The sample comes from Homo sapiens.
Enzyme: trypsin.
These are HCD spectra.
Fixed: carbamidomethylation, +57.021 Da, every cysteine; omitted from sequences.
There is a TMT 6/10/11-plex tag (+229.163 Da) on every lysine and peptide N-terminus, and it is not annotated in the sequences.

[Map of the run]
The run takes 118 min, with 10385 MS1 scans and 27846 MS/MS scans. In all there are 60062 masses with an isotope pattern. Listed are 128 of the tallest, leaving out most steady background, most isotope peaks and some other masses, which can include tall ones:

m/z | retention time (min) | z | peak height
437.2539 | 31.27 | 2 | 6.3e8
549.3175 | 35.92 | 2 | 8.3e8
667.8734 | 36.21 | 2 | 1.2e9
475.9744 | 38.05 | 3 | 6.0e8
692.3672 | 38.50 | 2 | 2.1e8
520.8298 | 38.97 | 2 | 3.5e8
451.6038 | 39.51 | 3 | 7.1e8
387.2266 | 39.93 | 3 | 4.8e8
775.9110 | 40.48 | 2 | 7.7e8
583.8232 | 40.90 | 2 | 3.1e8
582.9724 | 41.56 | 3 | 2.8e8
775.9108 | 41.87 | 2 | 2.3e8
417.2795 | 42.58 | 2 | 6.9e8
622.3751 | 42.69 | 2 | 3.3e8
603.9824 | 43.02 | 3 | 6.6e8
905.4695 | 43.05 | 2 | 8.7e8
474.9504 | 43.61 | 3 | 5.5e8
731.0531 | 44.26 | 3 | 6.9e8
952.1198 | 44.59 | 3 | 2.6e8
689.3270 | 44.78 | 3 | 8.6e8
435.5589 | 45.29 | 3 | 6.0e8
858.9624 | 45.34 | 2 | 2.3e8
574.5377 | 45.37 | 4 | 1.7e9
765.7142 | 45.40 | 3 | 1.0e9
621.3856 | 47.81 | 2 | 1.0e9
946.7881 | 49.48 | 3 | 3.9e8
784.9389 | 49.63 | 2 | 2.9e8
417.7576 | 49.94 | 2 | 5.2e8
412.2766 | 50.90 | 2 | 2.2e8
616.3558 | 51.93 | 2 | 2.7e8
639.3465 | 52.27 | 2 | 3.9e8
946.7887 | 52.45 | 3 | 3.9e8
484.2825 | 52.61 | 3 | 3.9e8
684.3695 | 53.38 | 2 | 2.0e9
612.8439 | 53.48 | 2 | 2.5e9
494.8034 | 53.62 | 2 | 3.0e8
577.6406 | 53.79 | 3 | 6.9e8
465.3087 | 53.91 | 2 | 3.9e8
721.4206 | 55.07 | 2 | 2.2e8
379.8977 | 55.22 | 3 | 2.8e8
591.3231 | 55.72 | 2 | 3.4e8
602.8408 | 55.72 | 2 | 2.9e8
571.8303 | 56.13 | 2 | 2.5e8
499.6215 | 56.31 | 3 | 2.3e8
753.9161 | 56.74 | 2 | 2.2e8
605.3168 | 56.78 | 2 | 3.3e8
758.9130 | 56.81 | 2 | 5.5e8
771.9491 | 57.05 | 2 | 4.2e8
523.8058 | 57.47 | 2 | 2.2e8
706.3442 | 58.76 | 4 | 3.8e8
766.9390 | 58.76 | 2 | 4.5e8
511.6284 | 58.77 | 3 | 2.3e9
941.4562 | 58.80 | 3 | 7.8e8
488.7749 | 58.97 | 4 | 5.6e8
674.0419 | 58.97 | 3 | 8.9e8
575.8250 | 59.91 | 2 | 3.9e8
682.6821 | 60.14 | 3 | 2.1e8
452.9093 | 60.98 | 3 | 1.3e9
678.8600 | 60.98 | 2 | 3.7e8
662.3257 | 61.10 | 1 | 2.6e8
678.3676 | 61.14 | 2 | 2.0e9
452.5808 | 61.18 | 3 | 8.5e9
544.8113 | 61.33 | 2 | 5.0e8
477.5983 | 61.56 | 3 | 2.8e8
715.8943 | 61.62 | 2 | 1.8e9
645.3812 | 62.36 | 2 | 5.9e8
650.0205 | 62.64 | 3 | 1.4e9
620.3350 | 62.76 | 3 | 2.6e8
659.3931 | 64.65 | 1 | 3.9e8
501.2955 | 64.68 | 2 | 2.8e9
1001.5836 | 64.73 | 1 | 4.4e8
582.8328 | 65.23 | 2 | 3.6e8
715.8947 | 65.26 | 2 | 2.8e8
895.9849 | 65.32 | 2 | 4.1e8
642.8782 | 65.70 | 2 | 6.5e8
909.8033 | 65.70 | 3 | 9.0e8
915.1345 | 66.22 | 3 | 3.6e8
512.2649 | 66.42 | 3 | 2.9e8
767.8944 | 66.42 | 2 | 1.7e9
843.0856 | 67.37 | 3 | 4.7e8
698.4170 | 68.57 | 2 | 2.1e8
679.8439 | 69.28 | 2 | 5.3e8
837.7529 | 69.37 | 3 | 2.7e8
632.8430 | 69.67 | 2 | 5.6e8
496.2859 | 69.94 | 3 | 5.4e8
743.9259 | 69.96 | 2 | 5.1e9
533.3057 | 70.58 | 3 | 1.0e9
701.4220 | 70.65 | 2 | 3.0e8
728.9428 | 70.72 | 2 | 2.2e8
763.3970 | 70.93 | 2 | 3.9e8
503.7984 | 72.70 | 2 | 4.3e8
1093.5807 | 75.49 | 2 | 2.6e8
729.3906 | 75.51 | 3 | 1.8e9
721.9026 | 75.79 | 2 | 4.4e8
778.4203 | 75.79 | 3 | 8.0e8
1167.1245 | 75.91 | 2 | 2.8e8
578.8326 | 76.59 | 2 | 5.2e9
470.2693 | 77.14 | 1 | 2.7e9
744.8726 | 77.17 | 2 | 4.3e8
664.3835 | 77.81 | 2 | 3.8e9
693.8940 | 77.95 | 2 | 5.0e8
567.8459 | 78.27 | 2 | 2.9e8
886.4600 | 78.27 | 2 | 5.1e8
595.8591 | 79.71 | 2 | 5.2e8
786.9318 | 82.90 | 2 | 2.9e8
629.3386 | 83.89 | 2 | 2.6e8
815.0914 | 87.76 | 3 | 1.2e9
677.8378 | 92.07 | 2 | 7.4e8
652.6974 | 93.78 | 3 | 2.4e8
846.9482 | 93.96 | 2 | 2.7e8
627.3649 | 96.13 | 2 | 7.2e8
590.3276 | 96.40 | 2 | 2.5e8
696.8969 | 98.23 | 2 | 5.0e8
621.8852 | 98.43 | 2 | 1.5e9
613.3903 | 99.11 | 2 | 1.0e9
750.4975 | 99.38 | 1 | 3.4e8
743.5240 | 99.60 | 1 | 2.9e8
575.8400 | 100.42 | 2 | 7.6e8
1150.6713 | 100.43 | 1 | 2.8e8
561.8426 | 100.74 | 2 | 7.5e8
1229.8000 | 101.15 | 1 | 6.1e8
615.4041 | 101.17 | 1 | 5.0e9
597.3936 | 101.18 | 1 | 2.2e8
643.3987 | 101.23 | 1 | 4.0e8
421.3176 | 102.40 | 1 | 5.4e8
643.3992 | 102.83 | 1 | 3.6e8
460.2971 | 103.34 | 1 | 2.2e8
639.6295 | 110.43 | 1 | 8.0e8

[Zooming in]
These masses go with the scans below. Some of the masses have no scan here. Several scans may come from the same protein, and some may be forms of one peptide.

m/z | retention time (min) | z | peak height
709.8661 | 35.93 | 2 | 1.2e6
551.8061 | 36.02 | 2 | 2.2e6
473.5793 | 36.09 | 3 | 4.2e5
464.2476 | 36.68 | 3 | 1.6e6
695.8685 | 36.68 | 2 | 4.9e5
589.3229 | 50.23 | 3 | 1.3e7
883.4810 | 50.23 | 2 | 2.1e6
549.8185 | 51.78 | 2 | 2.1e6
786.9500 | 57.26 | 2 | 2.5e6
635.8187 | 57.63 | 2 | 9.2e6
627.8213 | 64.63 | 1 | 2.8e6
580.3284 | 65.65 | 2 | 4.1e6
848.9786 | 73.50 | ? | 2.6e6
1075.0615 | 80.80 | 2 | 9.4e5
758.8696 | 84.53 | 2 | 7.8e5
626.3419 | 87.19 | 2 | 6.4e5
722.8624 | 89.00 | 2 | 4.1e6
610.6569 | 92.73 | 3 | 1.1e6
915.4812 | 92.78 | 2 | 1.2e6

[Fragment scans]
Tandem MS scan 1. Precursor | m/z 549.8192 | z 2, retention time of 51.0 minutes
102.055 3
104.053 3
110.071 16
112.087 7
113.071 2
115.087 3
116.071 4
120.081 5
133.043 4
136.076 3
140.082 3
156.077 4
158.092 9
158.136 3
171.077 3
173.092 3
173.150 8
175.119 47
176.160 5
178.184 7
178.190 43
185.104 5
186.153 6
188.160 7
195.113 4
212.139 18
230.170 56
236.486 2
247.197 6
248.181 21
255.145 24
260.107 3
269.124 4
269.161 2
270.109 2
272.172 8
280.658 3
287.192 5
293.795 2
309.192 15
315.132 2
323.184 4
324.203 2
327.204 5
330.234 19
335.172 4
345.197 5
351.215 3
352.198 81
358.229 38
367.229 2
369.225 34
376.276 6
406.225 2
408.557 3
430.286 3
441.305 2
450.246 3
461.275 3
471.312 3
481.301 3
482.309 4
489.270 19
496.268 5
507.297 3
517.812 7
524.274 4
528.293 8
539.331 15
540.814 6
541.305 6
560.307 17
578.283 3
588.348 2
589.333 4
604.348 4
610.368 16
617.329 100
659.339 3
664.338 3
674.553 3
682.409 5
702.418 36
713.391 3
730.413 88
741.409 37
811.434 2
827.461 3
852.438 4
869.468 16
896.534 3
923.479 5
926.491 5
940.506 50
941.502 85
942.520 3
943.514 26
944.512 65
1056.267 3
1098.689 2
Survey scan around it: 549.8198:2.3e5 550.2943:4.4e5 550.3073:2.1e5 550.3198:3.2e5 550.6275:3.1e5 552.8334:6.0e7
Annotation: 104.053 (imm M), 112.087 (imm R-NH3), 158.092 (y1-NH3), 175.119 (y1), 195.113 (PP internal), 230.170 (cleaved tag), 255.145 (y2-NH3), 260.107 (MAG internal), 272.172 (y2), 330.234 (a1), 351.215 (y3-H2O), 352.198 (y3-NH3), 358.229 (b1), 369.225 (y3), 461.275 (a2), 482.309 (y4), 489.270 (b2), 539.331 (y5), 540.814 (parent-H2O++), 541.305 (parent-NH3++), 560.307 (b3), 589.333 (a4), 610.368 (y6), 617.329 (b4), 702.418 (a5), 713.391 (b5-NH3), 730.413 (b5), 741.409 (y7), 827.461 (b6)
Candidate: QMAGLPPR (very high)

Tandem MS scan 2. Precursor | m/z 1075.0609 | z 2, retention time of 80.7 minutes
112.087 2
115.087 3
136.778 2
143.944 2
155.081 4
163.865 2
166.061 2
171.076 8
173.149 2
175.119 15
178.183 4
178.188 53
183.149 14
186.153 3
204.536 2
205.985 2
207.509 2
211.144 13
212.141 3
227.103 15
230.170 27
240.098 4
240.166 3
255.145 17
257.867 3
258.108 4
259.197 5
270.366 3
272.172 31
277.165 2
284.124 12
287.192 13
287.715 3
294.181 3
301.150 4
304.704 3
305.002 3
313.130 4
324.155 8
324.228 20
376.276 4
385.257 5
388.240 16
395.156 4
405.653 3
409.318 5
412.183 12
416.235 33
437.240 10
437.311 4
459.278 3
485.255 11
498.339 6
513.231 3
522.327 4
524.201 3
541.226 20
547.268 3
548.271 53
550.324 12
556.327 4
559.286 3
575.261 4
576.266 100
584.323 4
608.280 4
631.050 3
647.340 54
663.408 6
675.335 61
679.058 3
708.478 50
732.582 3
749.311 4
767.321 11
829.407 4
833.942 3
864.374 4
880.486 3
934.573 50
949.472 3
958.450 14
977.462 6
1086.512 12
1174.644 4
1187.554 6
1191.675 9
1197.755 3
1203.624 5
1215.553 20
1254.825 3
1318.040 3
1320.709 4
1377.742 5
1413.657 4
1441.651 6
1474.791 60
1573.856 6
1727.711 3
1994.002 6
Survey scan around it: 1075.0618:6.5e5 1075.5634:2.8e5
Annotation: 112.087 (imm R-NH3), 155.081 (PG internal), 175.119 (y1), 183.149 (PI-CO internal), 211.144 (PI internal), 227.103 (EP internal), 230.170 (cleaved tag), 240.098 (EQ-H2O internal), 255.145 (y2-NH3), 258.108 (EQ internal), 259.197 (a1), 272.172 (y2), 284.124 (PGE internal), 287.192 (b1), 324.155 (PEP internal), 324.228 (PIL internal), 385.257 (y3), 388.240 (a2), 412.183 (PGEQ internal), 416.235 (b2), 437.240 (PEPI internal), 437.311 (PILI internal), 459.278 (y8-NH3++), 498.339 (y4), 541.226 (PGEQE internal), 548.271 (a3), 550.324 (PEPIL internal), 576.266 (b3), 647.340 (a4), 663.408 (PEPILI internal), 675.335 (b4), 708.478 (y6), 829.407 (b6), 934.573 (y8), 958.450 (b7), 1086.512 (b8), 1174.644 (y10-NH3), 1187.554 (a9), 1191.675 (y10), 1215.553 (b9), 1320.709 (y11), 1377.742 (y12), 1413.657 (a11), 1441.651 (b11), 1474.791 (y13), 1573.856 (y14)
Candidate: GECVPGEQEPEPILIPR (very high)

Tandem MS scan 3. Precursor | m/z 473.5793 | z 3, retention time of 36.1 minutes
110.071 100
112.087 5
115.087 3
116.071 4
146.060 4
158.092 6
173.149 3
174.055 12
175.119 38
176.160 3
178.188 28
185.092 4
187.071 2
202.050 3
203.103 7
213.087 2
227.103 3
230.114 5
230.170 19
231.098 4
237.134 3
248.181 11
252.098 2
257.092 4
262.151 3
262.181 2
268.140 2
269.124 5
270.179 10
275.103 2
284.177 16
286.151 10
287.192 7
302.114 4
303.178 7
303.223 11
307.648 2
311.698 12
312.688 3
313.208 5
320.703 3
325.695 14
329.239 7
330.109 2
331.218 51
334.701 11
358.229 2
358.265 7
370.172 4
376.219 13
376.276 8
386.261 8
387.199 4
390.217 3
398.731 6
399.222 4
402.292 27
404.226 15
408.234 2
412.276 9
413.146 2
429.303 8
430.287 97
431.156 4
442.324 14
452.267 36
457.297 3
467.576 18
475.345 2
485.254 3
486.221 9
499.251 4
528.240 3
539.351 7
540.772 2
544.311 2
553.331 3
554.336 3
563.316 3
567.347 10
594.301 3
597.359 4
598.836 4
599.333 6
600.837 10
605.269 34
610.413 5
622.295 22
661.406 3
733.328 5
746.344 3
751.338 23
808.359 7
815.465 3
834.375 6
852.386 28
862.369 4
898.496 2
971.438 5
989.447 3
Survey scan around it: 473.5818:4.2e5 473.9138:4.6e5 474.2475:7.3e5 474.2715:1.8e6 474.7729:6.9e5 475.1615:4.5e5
Annotation: 110.071 (imm H), 112.087 (imm R-NH3), 158.092 (y1-NH3), 175.119 (y1), 203.103 (TE-CO internal), 213.087 (TE-H2O internal), 230.114 (TQ internal), 230.170 (cleaved tag), 231.098 (TE internal), 237.134 (VH internal), 284.177 (b3++), 286.151 (y2-NH3), 303.178 (y2), 303.223 (a1), 325.695 (b4-H2O++), 331.218 (b1), 334.701 (b4++), 387.199 (y3-NH3), 390.217 (b5-H2O++), 399.222 (b5++), 402.292 (a2), 404.226 (y3), 412.276 (b2-H2O), 430.287 (b2), 467.576 (parent-H2O+++), 486.221 (y7-H2O++), 499.251 (b6-H2O++), 539.351 (a3), 567.347 (b3), 605.269 (y4-NH3), 622.295 (y4), 733.328 (y5-H2O), 751.338 (y5), 834.375 (y6-H2O), 852.386 (y6), 971.438 (y7-H2O), 989.447 (y7)
Candidate: TVHTEW[Dioxidation]TQR (high)

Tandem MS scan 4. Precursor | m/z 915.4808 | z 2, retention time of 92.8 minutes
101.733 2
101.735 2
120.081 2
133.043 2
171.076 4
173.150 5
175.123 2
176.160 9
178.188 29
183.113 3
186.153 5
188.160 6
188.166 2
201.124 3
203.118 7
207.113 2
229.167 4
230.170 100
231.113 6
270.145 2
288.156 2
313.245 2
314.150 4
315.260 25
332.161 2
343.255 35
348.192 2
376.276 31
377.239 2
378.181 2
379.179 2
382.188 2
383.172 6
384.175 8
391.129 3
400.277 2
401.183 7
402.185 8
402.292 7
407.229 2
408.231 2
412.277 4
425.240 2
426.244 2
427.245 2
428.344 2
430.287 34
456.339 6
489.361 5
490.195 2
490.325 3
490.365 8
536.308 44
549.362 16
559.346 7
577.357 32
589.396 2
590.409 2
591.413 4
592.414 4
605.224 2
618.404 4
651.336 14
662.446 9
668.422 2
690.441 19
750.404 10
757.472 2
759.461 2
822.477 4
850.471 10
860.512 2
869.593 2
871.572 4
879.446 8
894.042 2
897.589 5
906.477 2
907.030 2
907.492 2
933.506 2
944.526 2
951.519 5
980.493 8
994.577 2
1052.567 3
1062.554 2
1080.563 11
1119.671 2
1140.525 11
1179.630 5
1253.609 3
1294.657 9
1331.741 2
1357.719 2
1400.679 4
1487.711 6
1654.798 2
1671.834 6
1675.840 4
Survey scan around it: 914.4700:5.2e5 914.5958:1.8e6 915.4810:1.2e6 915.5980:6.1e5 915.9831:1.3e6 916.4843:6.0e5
Annotation: 120.081 (imm F), 133.043 (imm C(cam)), 230.170 (cleaved tag), 315.260 (a1), 343.255 (b1), 348.192 (SFI internal), 376.276 (y1), 391.129 (CTE internal), 402.292 (a2), 412.277 (b2-H2O), 430.287 (b2), 490.195 (CTEV internal), 536.308 (y2), 549.362 (a3), 559.346 (b3-H2O), 577.357 (b3), 651.336 (y3), 662.446 (a4), 690.441 (b4), 750.404 (y4), 822.477 (a5), 850.471 (b5), 879.446 (y5), 906.477 (parent-H2O++), 933.506 (b6-H2O), 951.519 (b6), 980.493 (y6), 1052.567 (a7), 1062.554 (b7-H2O), 1080.563 (b7), 1140.525 (y7), 1179.630 (b8), 1253.609 (y8), 1294.657 (b9), 1400.679 (y9), 1487.711 (y10)
Candidate: LSFICTEVDCK (very high)

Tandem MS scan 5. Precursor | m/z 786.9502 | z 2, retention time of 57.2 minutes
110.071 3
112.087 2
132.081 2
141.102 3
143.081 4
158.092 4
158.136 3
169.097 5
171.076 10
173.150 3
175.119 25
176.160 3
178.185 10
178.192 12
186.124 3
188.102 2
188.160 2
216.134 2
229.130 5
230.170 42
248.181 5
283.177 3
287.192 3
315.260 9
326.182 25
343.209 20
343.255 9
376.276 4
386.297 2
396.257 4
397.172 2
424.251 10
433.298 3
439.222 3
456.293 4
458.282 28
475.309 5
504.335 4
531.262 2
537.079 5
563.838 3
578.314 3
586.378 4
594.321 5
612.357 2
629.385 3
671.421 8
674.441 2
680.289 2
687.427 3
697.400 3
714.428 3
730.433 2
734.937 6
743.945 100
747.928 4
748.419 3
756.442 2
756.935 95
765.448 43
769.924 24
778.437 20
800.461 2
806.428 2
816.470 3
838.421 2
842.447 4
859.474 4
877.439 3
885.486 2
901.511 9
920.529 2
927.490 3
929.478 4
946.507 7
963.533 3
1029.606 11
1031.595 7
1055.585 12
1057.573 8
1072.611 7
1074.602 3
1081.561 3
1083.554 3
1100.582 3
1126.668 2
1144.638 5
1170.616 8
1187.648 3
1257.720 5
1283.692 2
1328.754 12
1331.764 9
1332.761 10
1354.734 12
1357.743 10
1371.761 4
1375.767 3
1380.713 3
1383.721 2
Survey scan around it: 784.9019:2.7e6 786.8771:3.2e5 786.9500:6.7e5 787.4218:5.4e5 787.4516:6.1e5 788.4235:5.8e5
Annotation: none made
Candidate: unassigned

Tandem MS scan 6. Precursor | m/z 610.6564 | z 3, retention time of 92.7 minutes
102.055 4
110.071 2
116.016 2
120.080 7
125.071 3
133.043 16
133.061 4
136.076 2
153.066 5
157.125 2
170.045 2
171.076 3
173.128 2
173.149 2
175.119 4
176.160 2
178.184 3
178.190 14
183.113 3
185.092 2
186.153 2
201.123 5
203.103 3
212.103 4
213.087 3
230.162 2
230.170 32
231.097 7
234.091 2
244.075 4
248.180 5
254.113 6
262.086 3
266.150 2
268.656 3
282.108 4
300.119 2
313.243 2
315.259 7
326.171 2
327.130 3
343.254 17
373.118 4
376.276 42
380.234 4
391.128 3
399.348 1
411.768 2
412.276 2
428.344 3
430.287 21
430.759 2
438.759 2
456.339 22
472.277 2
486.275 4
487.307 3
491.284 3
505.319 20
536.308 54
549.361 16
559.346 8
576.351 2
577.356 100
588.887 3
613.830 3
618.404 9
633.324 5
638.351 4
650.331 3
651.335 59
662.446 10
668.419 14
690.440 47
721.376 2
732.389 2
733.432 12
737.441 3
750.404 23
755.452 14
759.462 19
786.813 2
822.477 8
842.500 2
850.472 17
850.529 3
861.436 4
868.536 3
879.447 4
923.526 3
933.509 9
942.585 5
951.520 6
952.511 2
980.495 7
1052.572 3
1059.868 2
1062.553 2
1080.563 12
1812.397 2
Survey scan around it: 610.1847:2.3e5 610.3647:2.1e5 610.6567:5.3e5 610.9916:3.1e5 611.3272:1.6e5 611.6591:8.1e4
Same neutral mass as scan 4, in a different charge state and at about the same time. Recurring here: that scan's b6, b7, y1, y2, y3, y4, y5 and y6.
Annotation: 102.055 (imm E), 120.080 (imm F), 133.043 (imm C(cam)), 203.103 (TE-CO internal), 213.087 (TE-H2O internal), 230.170 (cleaved tag), 231.097 (TE internal), 234.091 (CT-CO internal), 244.075 (CT-H2O internal), 262.086 (CT internal), 268.656 (y2++), 315.259 (a1), 326.171 (y3++), 343.254 (b1), 373.118 (CTE-H2O internal), 376.276 (y1), 391.128 (CTE internal), 412.276 (b2-H2O), 430.287 (b2), 536.308 (y2), 549.361 (a3), 559.346 (b3-H2O), 577.356 (b3), 633.324 (y3-H2O), 651.335 (y3), 662.446 (a4), 690.440 (b4), 732.389 (y4-H2O), 750.404 (y4), 822.477 (a5), 850.472 (b5), 861.436 (y5-H2O), 879.447 (y5), 923.526 (a6), 933.509 (b6-H2O), 951.520 (b6), 980.495 (y6), 1052.572 (a7), 1062.553 (b7-H2O), 1080.563 (b7)
Candidate: LSFICTEVDCK (very high)

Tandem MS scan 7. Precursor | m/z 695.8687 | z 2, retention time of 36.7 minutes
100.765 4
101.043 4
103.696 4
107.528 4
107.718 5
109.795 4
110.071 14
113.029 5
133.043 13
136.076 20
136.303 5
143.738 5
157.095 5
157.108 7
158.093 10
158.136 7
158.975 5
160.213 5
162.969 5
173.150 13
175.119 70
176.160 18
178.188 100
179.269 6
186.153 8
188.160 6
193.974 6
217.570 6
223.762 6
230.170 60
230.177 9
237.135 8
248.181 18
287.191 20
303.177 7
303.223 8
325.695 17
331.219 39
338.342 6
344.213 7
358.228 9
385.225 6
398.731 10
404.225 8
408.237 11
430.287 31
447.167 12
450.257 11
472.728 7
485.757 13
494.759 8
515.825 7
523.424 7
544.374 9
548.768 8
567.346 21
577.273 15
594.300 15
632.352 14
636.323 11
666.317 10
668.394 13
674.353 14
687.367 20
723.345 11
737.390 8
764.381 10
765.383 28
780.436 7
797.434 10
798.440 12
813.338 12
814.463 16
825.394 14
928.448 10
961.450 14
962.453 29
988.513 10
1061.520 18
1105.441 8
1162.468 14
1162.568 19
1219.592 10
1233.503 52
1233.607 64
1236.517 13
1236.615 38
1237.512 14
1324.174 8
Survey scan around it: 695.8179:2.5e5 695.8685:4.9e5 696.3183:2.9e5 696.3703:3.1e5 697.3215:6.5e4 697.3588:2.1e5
Relative to scan 3, this peptide measures about 27.99 Da lighter. Recurring here: scan 3's b1, b2, b3, y1, y2 and y3. Shifted by that mass: that scan's y4 to 594.300, y5 to 723.345, y7 to 961.450.
Annotation: 110.071 (imm H), 157.108 (y1-H2O), 158.093 (y1-NH3), 175.119 (y1), 230.170 (cleaved tag), 303.177 (y2), 303.223 (a1), 325.695 (b4-H2O++), 331.219 (b1), 404.225 (y3), 430.287 (b2), 567.346 (b3), 577.273 (y4-NH3), 594.300 (y4), 668.394 (b4), 723.345 (y5), 797.434 (b5), 961.450 (y7)
Candidate: TVHTEW[Trp->Kynurenin]TQR (high)

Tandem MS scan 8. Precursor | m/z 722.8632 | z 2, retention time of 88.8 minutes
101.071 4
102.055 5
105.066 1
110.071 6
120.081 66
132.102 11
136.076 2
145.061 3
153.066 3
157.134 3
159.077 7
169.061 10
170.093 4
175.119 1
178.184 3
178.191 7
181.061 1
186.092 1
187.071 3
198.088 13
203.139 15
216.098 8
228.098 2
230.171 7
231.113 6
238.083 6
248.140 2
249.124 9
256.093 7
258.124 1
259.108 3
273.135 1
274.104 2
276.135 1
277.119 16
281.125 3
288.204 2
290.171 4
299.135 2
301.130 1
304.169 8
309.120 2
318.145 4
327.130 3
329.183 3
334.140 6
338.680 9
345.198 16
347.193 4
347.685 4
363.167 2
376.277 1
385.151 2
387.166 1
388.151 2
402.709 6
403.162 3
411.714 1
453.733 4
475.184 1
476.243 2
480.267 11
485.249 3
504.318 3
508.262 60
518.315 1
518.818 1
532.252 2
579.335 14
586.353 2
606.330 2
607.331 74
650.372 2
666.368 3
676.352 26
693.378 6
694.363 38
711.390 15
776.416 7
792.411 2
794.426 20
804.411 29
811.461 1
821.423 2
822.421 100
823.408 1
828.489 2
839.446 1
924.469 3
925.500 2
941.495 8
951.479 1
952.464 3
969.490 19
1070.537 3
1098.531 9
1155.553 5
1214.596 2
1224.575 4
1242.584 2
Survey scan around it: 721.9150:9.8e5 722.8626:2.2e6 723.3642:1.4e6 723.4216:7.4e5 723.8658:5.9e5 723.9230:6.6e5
Annotation: 101.071 (imm Q), 102.055 (imm E), 120.081 (imm F), 132.102 (y1), 136.076 (imm Y), 145.061 (GS internal), 159.077 (SA internal), 169.061 (EG-H2O internal), 187.071 (EG internal), 198.088 (SQ-H2O internal), 203.139 (y2), 216.098 (SQ internal), 230.171 (cleaved tag), 248.140 (QF-CO internal), 249.124 (FE-CO internal), 256.093 (EGS-H2O internal), 259.108 (FE-H2O internal), 274.104 (EGS internal), 276.135 (QF internal), 277.119 (FE internal), 290.171 (y3), 329.183 (y4-H2O), 334.140 (FEG internal), 345.198 (b1), 347.193 (y4), 363.167 (SQF internal), 480.267 (a2), 508.262 (b2), 579.335 (a3), 607.331 (b3), 666.368 (a4), 676.352 (b4-H2O), 694.363 (b4), 794.426 (a5), 804.411 (b5-H2O), 822.421 (b5), 941.495 (a6), 951.479 (b6-H2O), 952.464 (b6-NH3), 969.490 (b6), 1070.537 (a7), 1098.531 (b7), 1155.553 (b8), 1214.596 (a9), 1224.575 (b9-H2O), 1242.584 (b9)
Candidate: DYVSQFEGSAL (very high)

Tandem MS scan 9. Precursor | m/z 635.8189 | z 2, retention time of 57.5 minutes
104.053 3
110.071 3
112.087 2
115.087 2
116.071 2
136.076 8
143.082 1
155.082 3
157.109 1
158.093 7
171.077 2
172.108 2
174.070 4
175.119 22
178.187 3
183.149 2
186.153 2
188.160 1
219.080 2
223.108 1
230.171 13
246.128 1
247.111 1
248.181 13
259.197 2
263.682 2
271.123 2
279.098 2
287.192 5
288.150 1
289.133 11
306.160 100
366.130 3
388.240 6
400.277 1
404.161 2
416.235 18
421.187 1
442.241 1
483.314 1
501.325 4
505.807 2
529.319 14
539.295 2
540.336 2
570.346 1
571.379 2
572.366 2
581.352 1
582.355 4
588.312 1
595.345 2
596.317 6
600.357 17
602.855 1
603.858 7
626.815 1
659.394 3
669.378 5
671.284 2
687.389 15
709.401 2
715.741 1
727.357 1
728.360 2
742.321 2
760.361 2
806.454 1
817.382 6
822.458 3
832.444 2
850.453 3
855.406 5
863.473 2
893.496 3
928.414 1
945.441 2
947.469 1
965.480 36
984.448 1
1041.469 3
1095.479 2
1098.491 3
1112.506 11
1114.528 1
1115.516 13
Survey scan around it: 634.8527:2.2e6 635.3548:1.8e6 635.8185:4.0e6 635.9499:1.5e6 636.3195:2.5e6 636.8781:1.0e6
Annotation: 104.053 (imm M), 112.087 (imm R-NH3), 136.076 (imm Y), 157.109 (y1-H2O), 158.093 (y1-NH3), 175.119 (y1), 230.171 (cleaved tag), 259.197 (a1), 279.098 (YD internal), 287.192 (b1), 288.150 (y2-H2O), 289.133 (y2-NH3), 306.160 (y2), 366.130 (SYD internal), 388.240 (a2), 404.161 (y3-NH3), 416.235 (b2), 421.187 (y3), 501.325 (a3), 529.319 (b3), 572.366 (a4), 600.357 (b4), 626.815 (parent-H2O++), 659.394 (a5), 669.378 (b5-H2O), 671.284 (y5), 687.389 (b5), 742.321 (y6), 822.458 (a6), 832.444 (b6-H2O), 850.453 (b6), 855.406 (y7), 947.469 (b7-H2O), 965.480 (b7), 984.448 (y8)
Candidate: GELASYDMR (very high)

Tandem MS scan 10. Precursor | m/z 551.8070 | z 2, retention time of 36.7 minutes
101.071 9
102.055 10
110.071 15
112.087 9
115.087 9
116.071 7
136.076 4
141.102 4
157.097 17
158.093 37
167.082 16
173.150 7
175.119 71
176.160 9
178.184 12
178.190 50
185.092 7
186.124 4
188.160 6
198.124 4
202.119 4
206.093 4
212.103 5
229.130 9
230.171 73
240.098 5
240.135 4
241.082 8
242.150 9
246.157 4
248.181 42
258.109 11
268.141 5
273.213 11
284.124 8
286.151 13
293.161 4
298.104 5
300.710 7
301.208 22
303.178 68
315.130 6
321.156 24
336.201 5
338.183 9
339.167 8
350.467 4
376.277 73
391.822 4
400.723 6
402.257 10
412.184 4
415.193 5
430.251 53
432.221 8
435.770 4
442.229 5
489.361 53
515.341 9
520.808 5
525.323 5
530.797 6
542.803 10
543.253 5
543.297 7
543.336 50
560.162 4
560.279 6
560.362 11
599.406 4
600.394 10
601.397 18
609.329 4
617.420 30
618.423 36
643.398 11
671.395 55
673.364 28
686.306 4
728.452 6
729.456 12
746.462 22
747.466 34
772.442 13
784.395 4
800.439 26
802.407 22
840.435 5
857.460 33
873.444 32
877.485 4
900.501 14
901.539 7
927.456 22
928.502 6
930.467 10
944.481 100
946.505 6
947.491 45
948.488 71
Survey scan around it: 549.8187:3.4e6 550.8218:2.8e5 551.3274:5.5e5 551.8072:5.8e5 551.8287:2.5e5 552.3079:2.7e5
Annotation: 101.071 (imm Q), 102.055 (imm E), 112.087 (imm R-NH3), 158.093 (y1-NH3), 175.119 (y1), 229.130 (y2-NH3), 230.171 (cleaved tag), 240.098 (EGA-H2O internal), 246.157 (y2), 258.109 (EGA internal), 273.213 (a1), 286.151 (y3-NH3), 301.208 (b1), 303.178 (y3), 315.130 (QEG internal), 402.257 (a2), 415.193 (y4-NH3), 430.251 (b2), 432.221 (y4), 515.341 (a3), 525.323 (b3-H2O), 542.803 (parent-H2O++), 543.253 (y5-NH3), 543.297 (parent-NH3++), 543.336 (b3), 560.279 (y5), 643.398 (a4), 671.395 (b4), 673.364 (y6), 772.442 (a5), 784.395 (y7-H2O), 800.439 (b5), 802.407 (y7), 840.435 (b6-NH3), 857.460 (b6), 900.501 (a7), 928.502 (b7)
Candidate: AELQEGAR (very high)

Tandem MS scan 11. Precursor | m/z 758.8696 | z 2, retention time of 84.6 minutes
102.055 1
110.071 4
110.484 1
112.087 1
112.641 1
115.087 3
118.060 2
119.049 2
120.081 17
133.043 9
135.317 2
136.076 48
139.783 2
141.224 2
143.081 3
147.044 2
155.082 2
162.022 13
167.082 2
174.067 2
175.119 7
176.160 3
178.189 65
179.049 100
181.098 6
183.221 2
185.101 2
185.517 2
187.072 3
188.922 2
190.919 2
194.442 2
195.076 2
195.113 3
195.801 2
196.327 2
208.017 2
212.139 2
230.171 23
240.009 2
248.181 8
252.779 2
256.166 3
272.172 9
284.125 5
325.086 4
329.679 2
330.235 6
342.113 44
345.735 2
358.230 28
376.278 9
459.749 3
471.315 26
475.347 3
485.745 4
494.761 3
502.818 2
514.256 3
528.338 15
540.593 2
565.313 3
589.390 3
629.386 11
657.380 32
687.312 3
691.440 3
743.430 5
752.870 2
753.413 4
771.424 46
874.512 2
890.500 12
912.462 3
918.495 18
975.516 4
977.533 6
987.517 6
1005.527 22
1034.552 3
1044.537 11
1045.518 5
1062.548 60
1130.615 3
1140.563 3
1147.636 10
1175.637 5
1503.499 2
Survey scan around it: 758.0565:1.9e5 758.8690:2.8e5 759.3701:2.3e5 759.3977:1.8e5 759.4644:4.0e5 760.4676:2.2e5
Annotation: 102.055 (imm E), 120.081 (imm F), 133.043 (imm C(cam)), 136.076 (imm Y), 179.049 (y1), 187.072 (GE internal), 230.171 (cleaved tag), 330.235 (a1), 342.113 (y2), 358.230 (b1), 471.315 (b2), 528.338 (b3), 629.386 (a4), 657.380 (b4), 743.430 (a5), 753.413 (b5-H2O), 771.424 (b5), 890.500 (a6), 918.495 (b6), 977.533 (a7), 987.517 (b7-H2O), 1005.527 (b7), 1034.552 (a8), 1044.537 (b8-H2O), 1045.518 (b8-NH3), 1062.548 (b8), 1147.636 (a9), 1175.637 (b9)
Candidate: QLGENFSGIYC (very high)

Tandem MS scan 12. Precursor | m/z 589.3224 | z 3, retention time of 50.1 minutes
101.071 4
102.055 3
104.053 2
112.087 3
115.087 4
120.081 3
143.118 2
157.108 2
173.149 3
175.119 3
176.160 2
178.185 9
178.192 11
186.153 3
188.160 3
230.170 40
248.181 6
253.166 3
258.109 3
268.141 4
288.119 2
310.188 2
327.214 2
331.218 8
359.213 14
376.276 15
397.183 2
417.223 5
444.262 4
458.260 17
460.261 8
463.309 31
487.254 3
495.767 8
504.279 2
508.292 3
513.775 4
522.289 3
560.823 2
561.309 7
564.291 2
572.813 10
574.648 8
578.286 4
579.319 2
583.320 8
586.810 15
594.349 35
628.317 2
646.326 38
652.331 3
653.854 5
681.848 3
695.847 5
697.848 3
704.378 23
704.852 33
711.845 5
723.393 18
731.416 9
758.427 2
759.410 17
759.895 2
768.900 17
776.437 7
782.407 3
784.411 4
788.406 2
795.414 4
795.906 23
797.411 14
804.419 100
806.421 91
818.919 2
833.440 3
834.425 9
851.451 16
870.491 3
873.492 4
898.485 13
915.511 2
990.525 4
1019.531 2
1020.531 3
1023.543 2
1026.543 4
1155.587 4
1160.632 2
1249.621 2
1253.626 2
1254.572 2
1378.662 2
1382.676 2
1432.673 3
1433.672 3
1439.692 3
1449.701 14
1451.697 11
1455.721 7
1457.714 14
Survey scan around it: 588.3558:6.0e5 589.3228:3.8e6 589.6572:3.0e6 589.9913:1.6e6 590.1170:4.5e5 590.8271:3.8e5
Annotation: 101.071 (imm Q), 102.055 (imm E), 104.053 (imm M), 112.087 (imm R-NH3), 230.170 (cleaved tag), 288.119 (TEG internal), 327.214 (GLR internal), 331.218 (a1), 359.213 (b1), 376.276 (y1), 417.223 (y5-H2O++), 458.260 (b6++), 460.261 (b2), 463.309 (y2), 495.767 (y6-NH3++), 504.279 (y6++), 513.775 (b7-NH3++), 522.289 (b7++), 560.823 (y7++), 561.309 (a3), 583.320 (parent-H2O+++), 586.810 (b8++), 594.349 (y3), 628.317 (b4-H2O), 646.326 (b4), 652.331 (b9++), 653.854 (y9++), 695.847 (b10++), 704.378 (y10++), 723.393 (y4), 731.416 (a5), 759.410 (b5), 833.440 (y5-H2O), 834.425 (y5-NH3), 851.451 (y5), 898.485 (b6-NH3), 915.511 (b6), 990.525 (y6-NH3), 1026.543 (b7-NH3), 1155.587 (b8-NH3), 1160.632 (y8-NH3)
Candidate: ETEGLRQEMSK (very high)

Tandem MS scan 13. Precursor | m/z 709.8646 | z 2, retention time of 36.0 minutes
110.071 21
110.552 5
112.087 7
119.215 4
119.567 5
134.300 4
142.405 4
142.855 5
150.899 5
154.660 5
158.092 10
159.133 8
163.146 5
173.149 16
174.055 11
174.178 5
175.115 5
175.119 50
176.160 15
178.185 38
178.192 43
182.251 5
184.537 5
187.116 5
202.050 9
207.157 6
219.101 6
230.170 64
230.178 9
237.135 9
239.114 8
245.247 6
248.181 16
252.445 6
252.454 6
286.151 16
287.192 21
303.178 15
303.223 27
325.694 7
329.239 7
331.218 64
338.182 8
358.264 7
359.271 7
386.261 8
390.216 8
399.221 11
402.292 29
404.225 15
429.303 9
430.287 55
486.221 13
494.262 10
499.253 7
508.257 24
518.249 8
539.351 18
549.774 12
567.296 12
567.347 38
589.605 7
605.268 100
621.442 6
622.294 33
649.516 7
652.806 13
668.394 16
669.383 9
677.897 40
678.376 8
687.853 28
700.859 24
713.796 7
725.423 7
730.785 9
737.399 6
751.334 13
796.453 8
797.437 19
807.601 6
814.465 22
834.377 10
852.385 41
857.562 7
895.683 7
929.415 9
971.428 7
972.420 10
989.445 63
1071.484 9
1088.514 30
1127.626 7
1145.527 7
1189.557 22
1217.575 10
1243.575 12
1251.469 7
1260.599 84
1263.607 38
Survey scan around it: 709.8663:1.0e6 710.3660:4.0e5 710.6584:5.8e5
Same neutral mass as scan 3, in a different charge state and at about the same time. Shared peaks include that scan's b5++, y1, y2, y3, y4, y5, y6 and y7.
Annotation: 110.071 (imm H), 112.087 (imm R-NH3), 158.092 (y1-NH3), 175.119 (y1), 230.170 (cleaved tag), 237.135 (VH internal), 239.114 (HT internal), 286.151 (y2-NH3), 303.178 (y2), 303.223 (a1), 325.694 (b4-H2O++), 331.218 (b1), 338.182 (VHT internal), 390.216 (b5-H2O++), 399.221 (b5++), 402.292 (a2), 404.225 (y3), 430.287 (b2), 486.221 (y7-H2O++), 499.253 (b6-H2O++), 508.257 (b6++), 539.351 (a3), 549.774 (b7-H2O++), 567.347 (b3), 605.268 (y4-NH3), 622.294 (y4), 668.394 (b4), 700.859 (parent-H2O++), 751.334 (y5), 797.437 (b5), 834.377 (y6-H2O), 852.385 (y6), 971.428 (y7-H2O), 972.420 (y7-NH3), 989.445 (y7), 1071.484 (y8-NH3), 1088.514 (y8)
Candidate: TVHTEW[Dioxidation]TQR (high)

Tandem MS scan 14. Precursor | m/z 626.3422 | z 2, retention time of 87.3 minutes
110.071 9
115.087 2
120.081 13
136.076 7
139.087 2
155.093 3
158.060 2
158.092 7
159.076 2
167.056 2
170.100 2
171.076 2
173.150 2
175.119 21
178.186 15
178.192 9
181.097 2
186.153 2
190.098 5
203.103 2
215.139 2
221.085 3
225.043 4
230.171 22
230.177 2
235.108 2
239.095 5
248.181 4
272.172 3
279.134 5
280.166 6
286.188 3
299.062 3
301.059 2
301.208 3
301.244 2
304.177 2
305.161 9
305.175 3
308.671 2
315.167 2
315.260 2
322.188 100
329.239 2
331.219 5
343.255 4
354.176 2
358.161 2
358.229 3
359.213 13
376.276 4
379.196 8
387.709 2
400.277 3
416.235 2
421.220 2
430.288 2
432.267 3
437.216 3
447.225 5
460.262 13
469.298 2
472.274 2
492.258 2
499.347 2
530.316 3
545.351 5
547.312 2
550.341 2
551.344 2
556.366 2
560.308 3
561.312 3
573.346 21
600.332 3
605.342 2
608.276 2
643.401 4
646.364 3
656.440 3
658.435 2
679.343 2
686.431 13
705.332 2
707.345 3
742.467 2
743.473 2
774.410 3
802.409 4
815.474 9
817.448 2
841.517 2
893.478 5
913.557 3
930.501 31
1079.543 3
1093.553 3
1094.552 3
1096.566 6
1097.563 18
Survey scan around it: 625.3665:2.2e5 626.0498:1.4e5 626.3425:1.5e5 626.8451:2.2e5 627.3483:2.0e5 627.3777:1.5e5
Annotation: 120.081 (imm F), 158.092 (y1-NH3), 175.119 (y1), 215.139 (TL internal), 230.171 (cleaved tag), 304.177 (y2-H2O), 305.161 (y2-NH3), 322.188 (y2), 331.219 (a1), 358.161 (LQ[Deamidated]D internal), 359.213 (b1), 387.709 (y6-H2O++), 432.267 (a2), 437.216 (y3), 460.262 (b2), 545.351 (a3), 573.346 (b3), 658.435 (a4), 679.343 (y5), 686.431 (b4), 774.410 (y6-H2O), 815.474 (b5), 893.478 (y7), 930.501 (b6)
Candidate: ETLLQ[Deamidated]DFR (very high)

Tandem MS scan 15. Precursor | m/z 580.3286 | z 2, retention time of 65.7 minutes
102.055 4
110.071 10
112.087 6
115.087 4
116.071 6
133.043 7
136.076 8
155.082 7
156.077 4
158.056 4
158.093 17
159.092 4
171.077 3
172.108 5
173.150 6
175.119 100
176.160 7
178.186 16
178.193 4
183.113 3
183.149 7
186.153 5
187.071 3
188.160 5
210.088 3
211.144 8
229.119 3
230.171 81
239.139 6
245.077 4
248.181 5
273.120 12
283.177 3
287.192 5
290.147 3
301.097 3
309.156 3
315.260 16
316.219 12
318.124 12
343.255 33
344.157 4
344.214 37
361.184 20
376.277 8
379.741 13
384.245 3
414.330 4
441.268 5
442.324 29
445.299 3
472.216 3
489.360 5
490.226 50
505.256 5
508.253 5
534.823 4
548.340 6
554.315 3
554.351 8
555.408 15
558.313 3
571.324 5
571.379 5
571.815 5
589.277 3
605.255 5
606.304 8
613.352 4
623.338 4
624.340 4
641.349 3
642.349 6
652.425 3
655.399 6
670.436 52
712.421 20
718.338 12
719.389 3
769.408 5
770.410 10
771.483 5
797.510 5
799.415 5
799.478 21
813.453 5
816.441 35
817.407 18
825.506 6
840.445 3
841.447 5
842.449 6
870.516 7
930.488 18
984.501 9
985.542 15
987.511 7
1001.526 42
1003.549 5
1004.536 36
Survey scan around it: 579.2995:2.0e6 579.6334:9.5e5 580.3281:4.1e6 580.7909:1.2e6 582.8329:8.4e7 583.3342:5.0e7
Annotation: 112.087 (imm R-NH3), 133.043 (imm C(cam)), 158.093 (y1-NH3), 175.119 (y1), 230.171 (cleaved tag), 316.219 (a1), 318.124 (y2-NH3), 344.214 (b1), 441.268 (b2), 505.256 (y4), 554.351 (b3), 571.324 (parent-H2O++), 571.815 (parent-NH3++), 589.277 (y5-NH3), 606.304 (y5), 655.399 (b4), 712.421 (b5), 719.389 (y6), 797.510 (a6), 799.415 (y7-NH3), 816.441 (y7), 825.506 (b6), 985.542 (b7)
Candidate: NPLTGLCR (very high)

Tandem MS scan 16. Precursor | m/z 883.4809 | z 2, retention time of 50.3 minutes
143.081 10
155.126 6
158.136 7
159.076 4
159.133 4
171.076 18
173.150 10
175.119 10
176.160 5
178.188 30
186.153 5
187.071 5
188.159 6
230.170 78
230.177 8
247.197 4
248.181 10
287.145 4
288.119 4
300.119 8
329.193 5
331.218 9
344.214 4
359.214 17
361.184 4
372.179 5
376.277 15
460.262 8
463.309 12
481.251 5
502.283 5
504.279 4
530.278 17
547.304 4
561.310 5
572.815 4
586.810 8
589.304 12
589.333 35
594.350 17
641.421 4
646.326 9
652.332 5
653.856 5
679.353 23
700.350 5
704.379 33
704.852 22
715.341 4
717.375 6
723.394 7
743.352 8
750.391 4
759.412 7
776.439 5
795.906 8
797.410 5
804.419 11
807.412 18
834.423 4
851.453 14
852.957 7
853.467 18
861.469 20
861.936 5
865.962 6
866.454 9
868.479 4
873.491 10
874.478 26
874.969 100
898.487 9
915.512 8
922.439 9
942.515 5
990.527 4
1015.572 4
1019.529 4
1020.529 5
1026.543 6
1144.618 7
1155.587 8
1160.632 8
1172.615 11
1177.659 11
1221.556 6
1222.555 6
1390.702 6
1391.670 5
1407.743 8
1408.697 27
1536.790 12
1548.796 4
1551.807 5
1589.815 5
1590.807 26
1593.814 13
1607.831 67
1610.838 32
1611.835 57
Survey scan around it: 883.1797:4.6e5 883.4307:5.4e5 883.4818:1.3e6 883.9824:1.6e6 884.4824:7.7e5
The same neutral mass as scan 12, in a different charge state and at about the same time. Recurring here: scan 12's y1, y2, y3, y4, y5, y6++, y9++ and y10++.
Annotation: 230.170 (cleaved tag), 288.119 (TEG internal), 331.218 (a1), 359.214 (b1), 376.277 (y1), 460.262 (b2), 463.309 (y2), 504.279 (y6++), 561.310 (a3), 586.810 (b8++), 589.304 (b3), 589.333 (y8++), 594.350 (y3), 646.326 (b4), 652.332 (b9++), 653.856 (y9++), 704.379 (y10++), 723.394 (y4), 759.412 (b5), 834.423 (y5-NH3), 851.453 (y5), 874.478 (parent-H2O++), 874.969 (parent-NH3++), 898.487 (b6-NH3), 915.512 (b6), 990.527 (y6-NH3), 1026.543 (b7-NH3), 1144.618 (a8), 1155.587 (b8-NH3), 1160.632 (y8-NH3), 1172.615 (b8), 1177.659 (y8), 1407.743 (y10)
Candidate: ETEGLRQEMSK (very high)

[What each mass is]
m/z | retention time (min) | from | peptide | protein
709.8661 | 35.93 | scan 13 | TVHTEW[Dioxidation]TQR | APEH
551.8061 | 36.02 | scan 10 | AELQEGAR | APOA1
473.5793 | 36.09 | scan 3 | TVHTEW[Dioxidation]TQR | APEH
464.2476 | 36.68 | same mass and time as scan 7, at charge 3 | TVHTEW[Trp->Kynurenin]TQR | APEH
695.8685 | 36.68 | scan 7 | TVHTEW[Trp->Kynurenin]TQR | APEH
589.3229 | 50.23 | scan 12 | ETEGLRQEMSK | APOA1
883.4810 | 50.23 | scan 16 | ETEGLRQEMSK | APOA1
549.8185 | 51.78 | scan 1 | QMAGLPPR | MFAP5
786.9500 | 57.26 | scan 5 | unassigned | -
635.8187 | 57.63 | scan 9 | GELASYDMR | IDH3B
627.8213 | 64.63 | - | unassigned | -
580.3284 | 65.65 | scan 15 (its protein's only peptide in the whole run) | NPLTGLCR | DAGLB (rests on one peptide)
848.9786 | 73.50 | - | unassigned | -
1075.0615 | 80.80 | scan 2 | GECVPGEQEPEPILIPR | AMBP
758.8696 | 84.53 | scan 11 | QLGENFSGIYC | APEH
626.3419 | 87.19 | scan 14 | ETLLQ[Deamidated]DFR | AMBP
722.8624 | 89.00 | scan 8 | DYVSQFEGSAL | APOA1
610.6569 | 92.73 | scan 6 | LSFICTEVDCK | FERMT2
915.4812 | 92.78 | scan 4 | LSFICTEVDCK | FERMT2

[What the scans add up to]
- Scans 2 and 14: 2 peptides of Protein AMBP (AMBP, P02760). These scans cover residues 159-166 and 186-202 of its 352 residues.
- Scans 3, 7, 11 and 13: 2 peptides of Acylamino-acid-releasing enzyme (APEH, P13798). These scans cover residues 45-53 and 351-361 of its 732 residues.
- Scans 8, 10, 12 and 16: 3 peptides of Apolipoprotein A-I (APOA1, P02647). These scans cover residues 52-62, 102-112 and 148-155 of its 267 residues.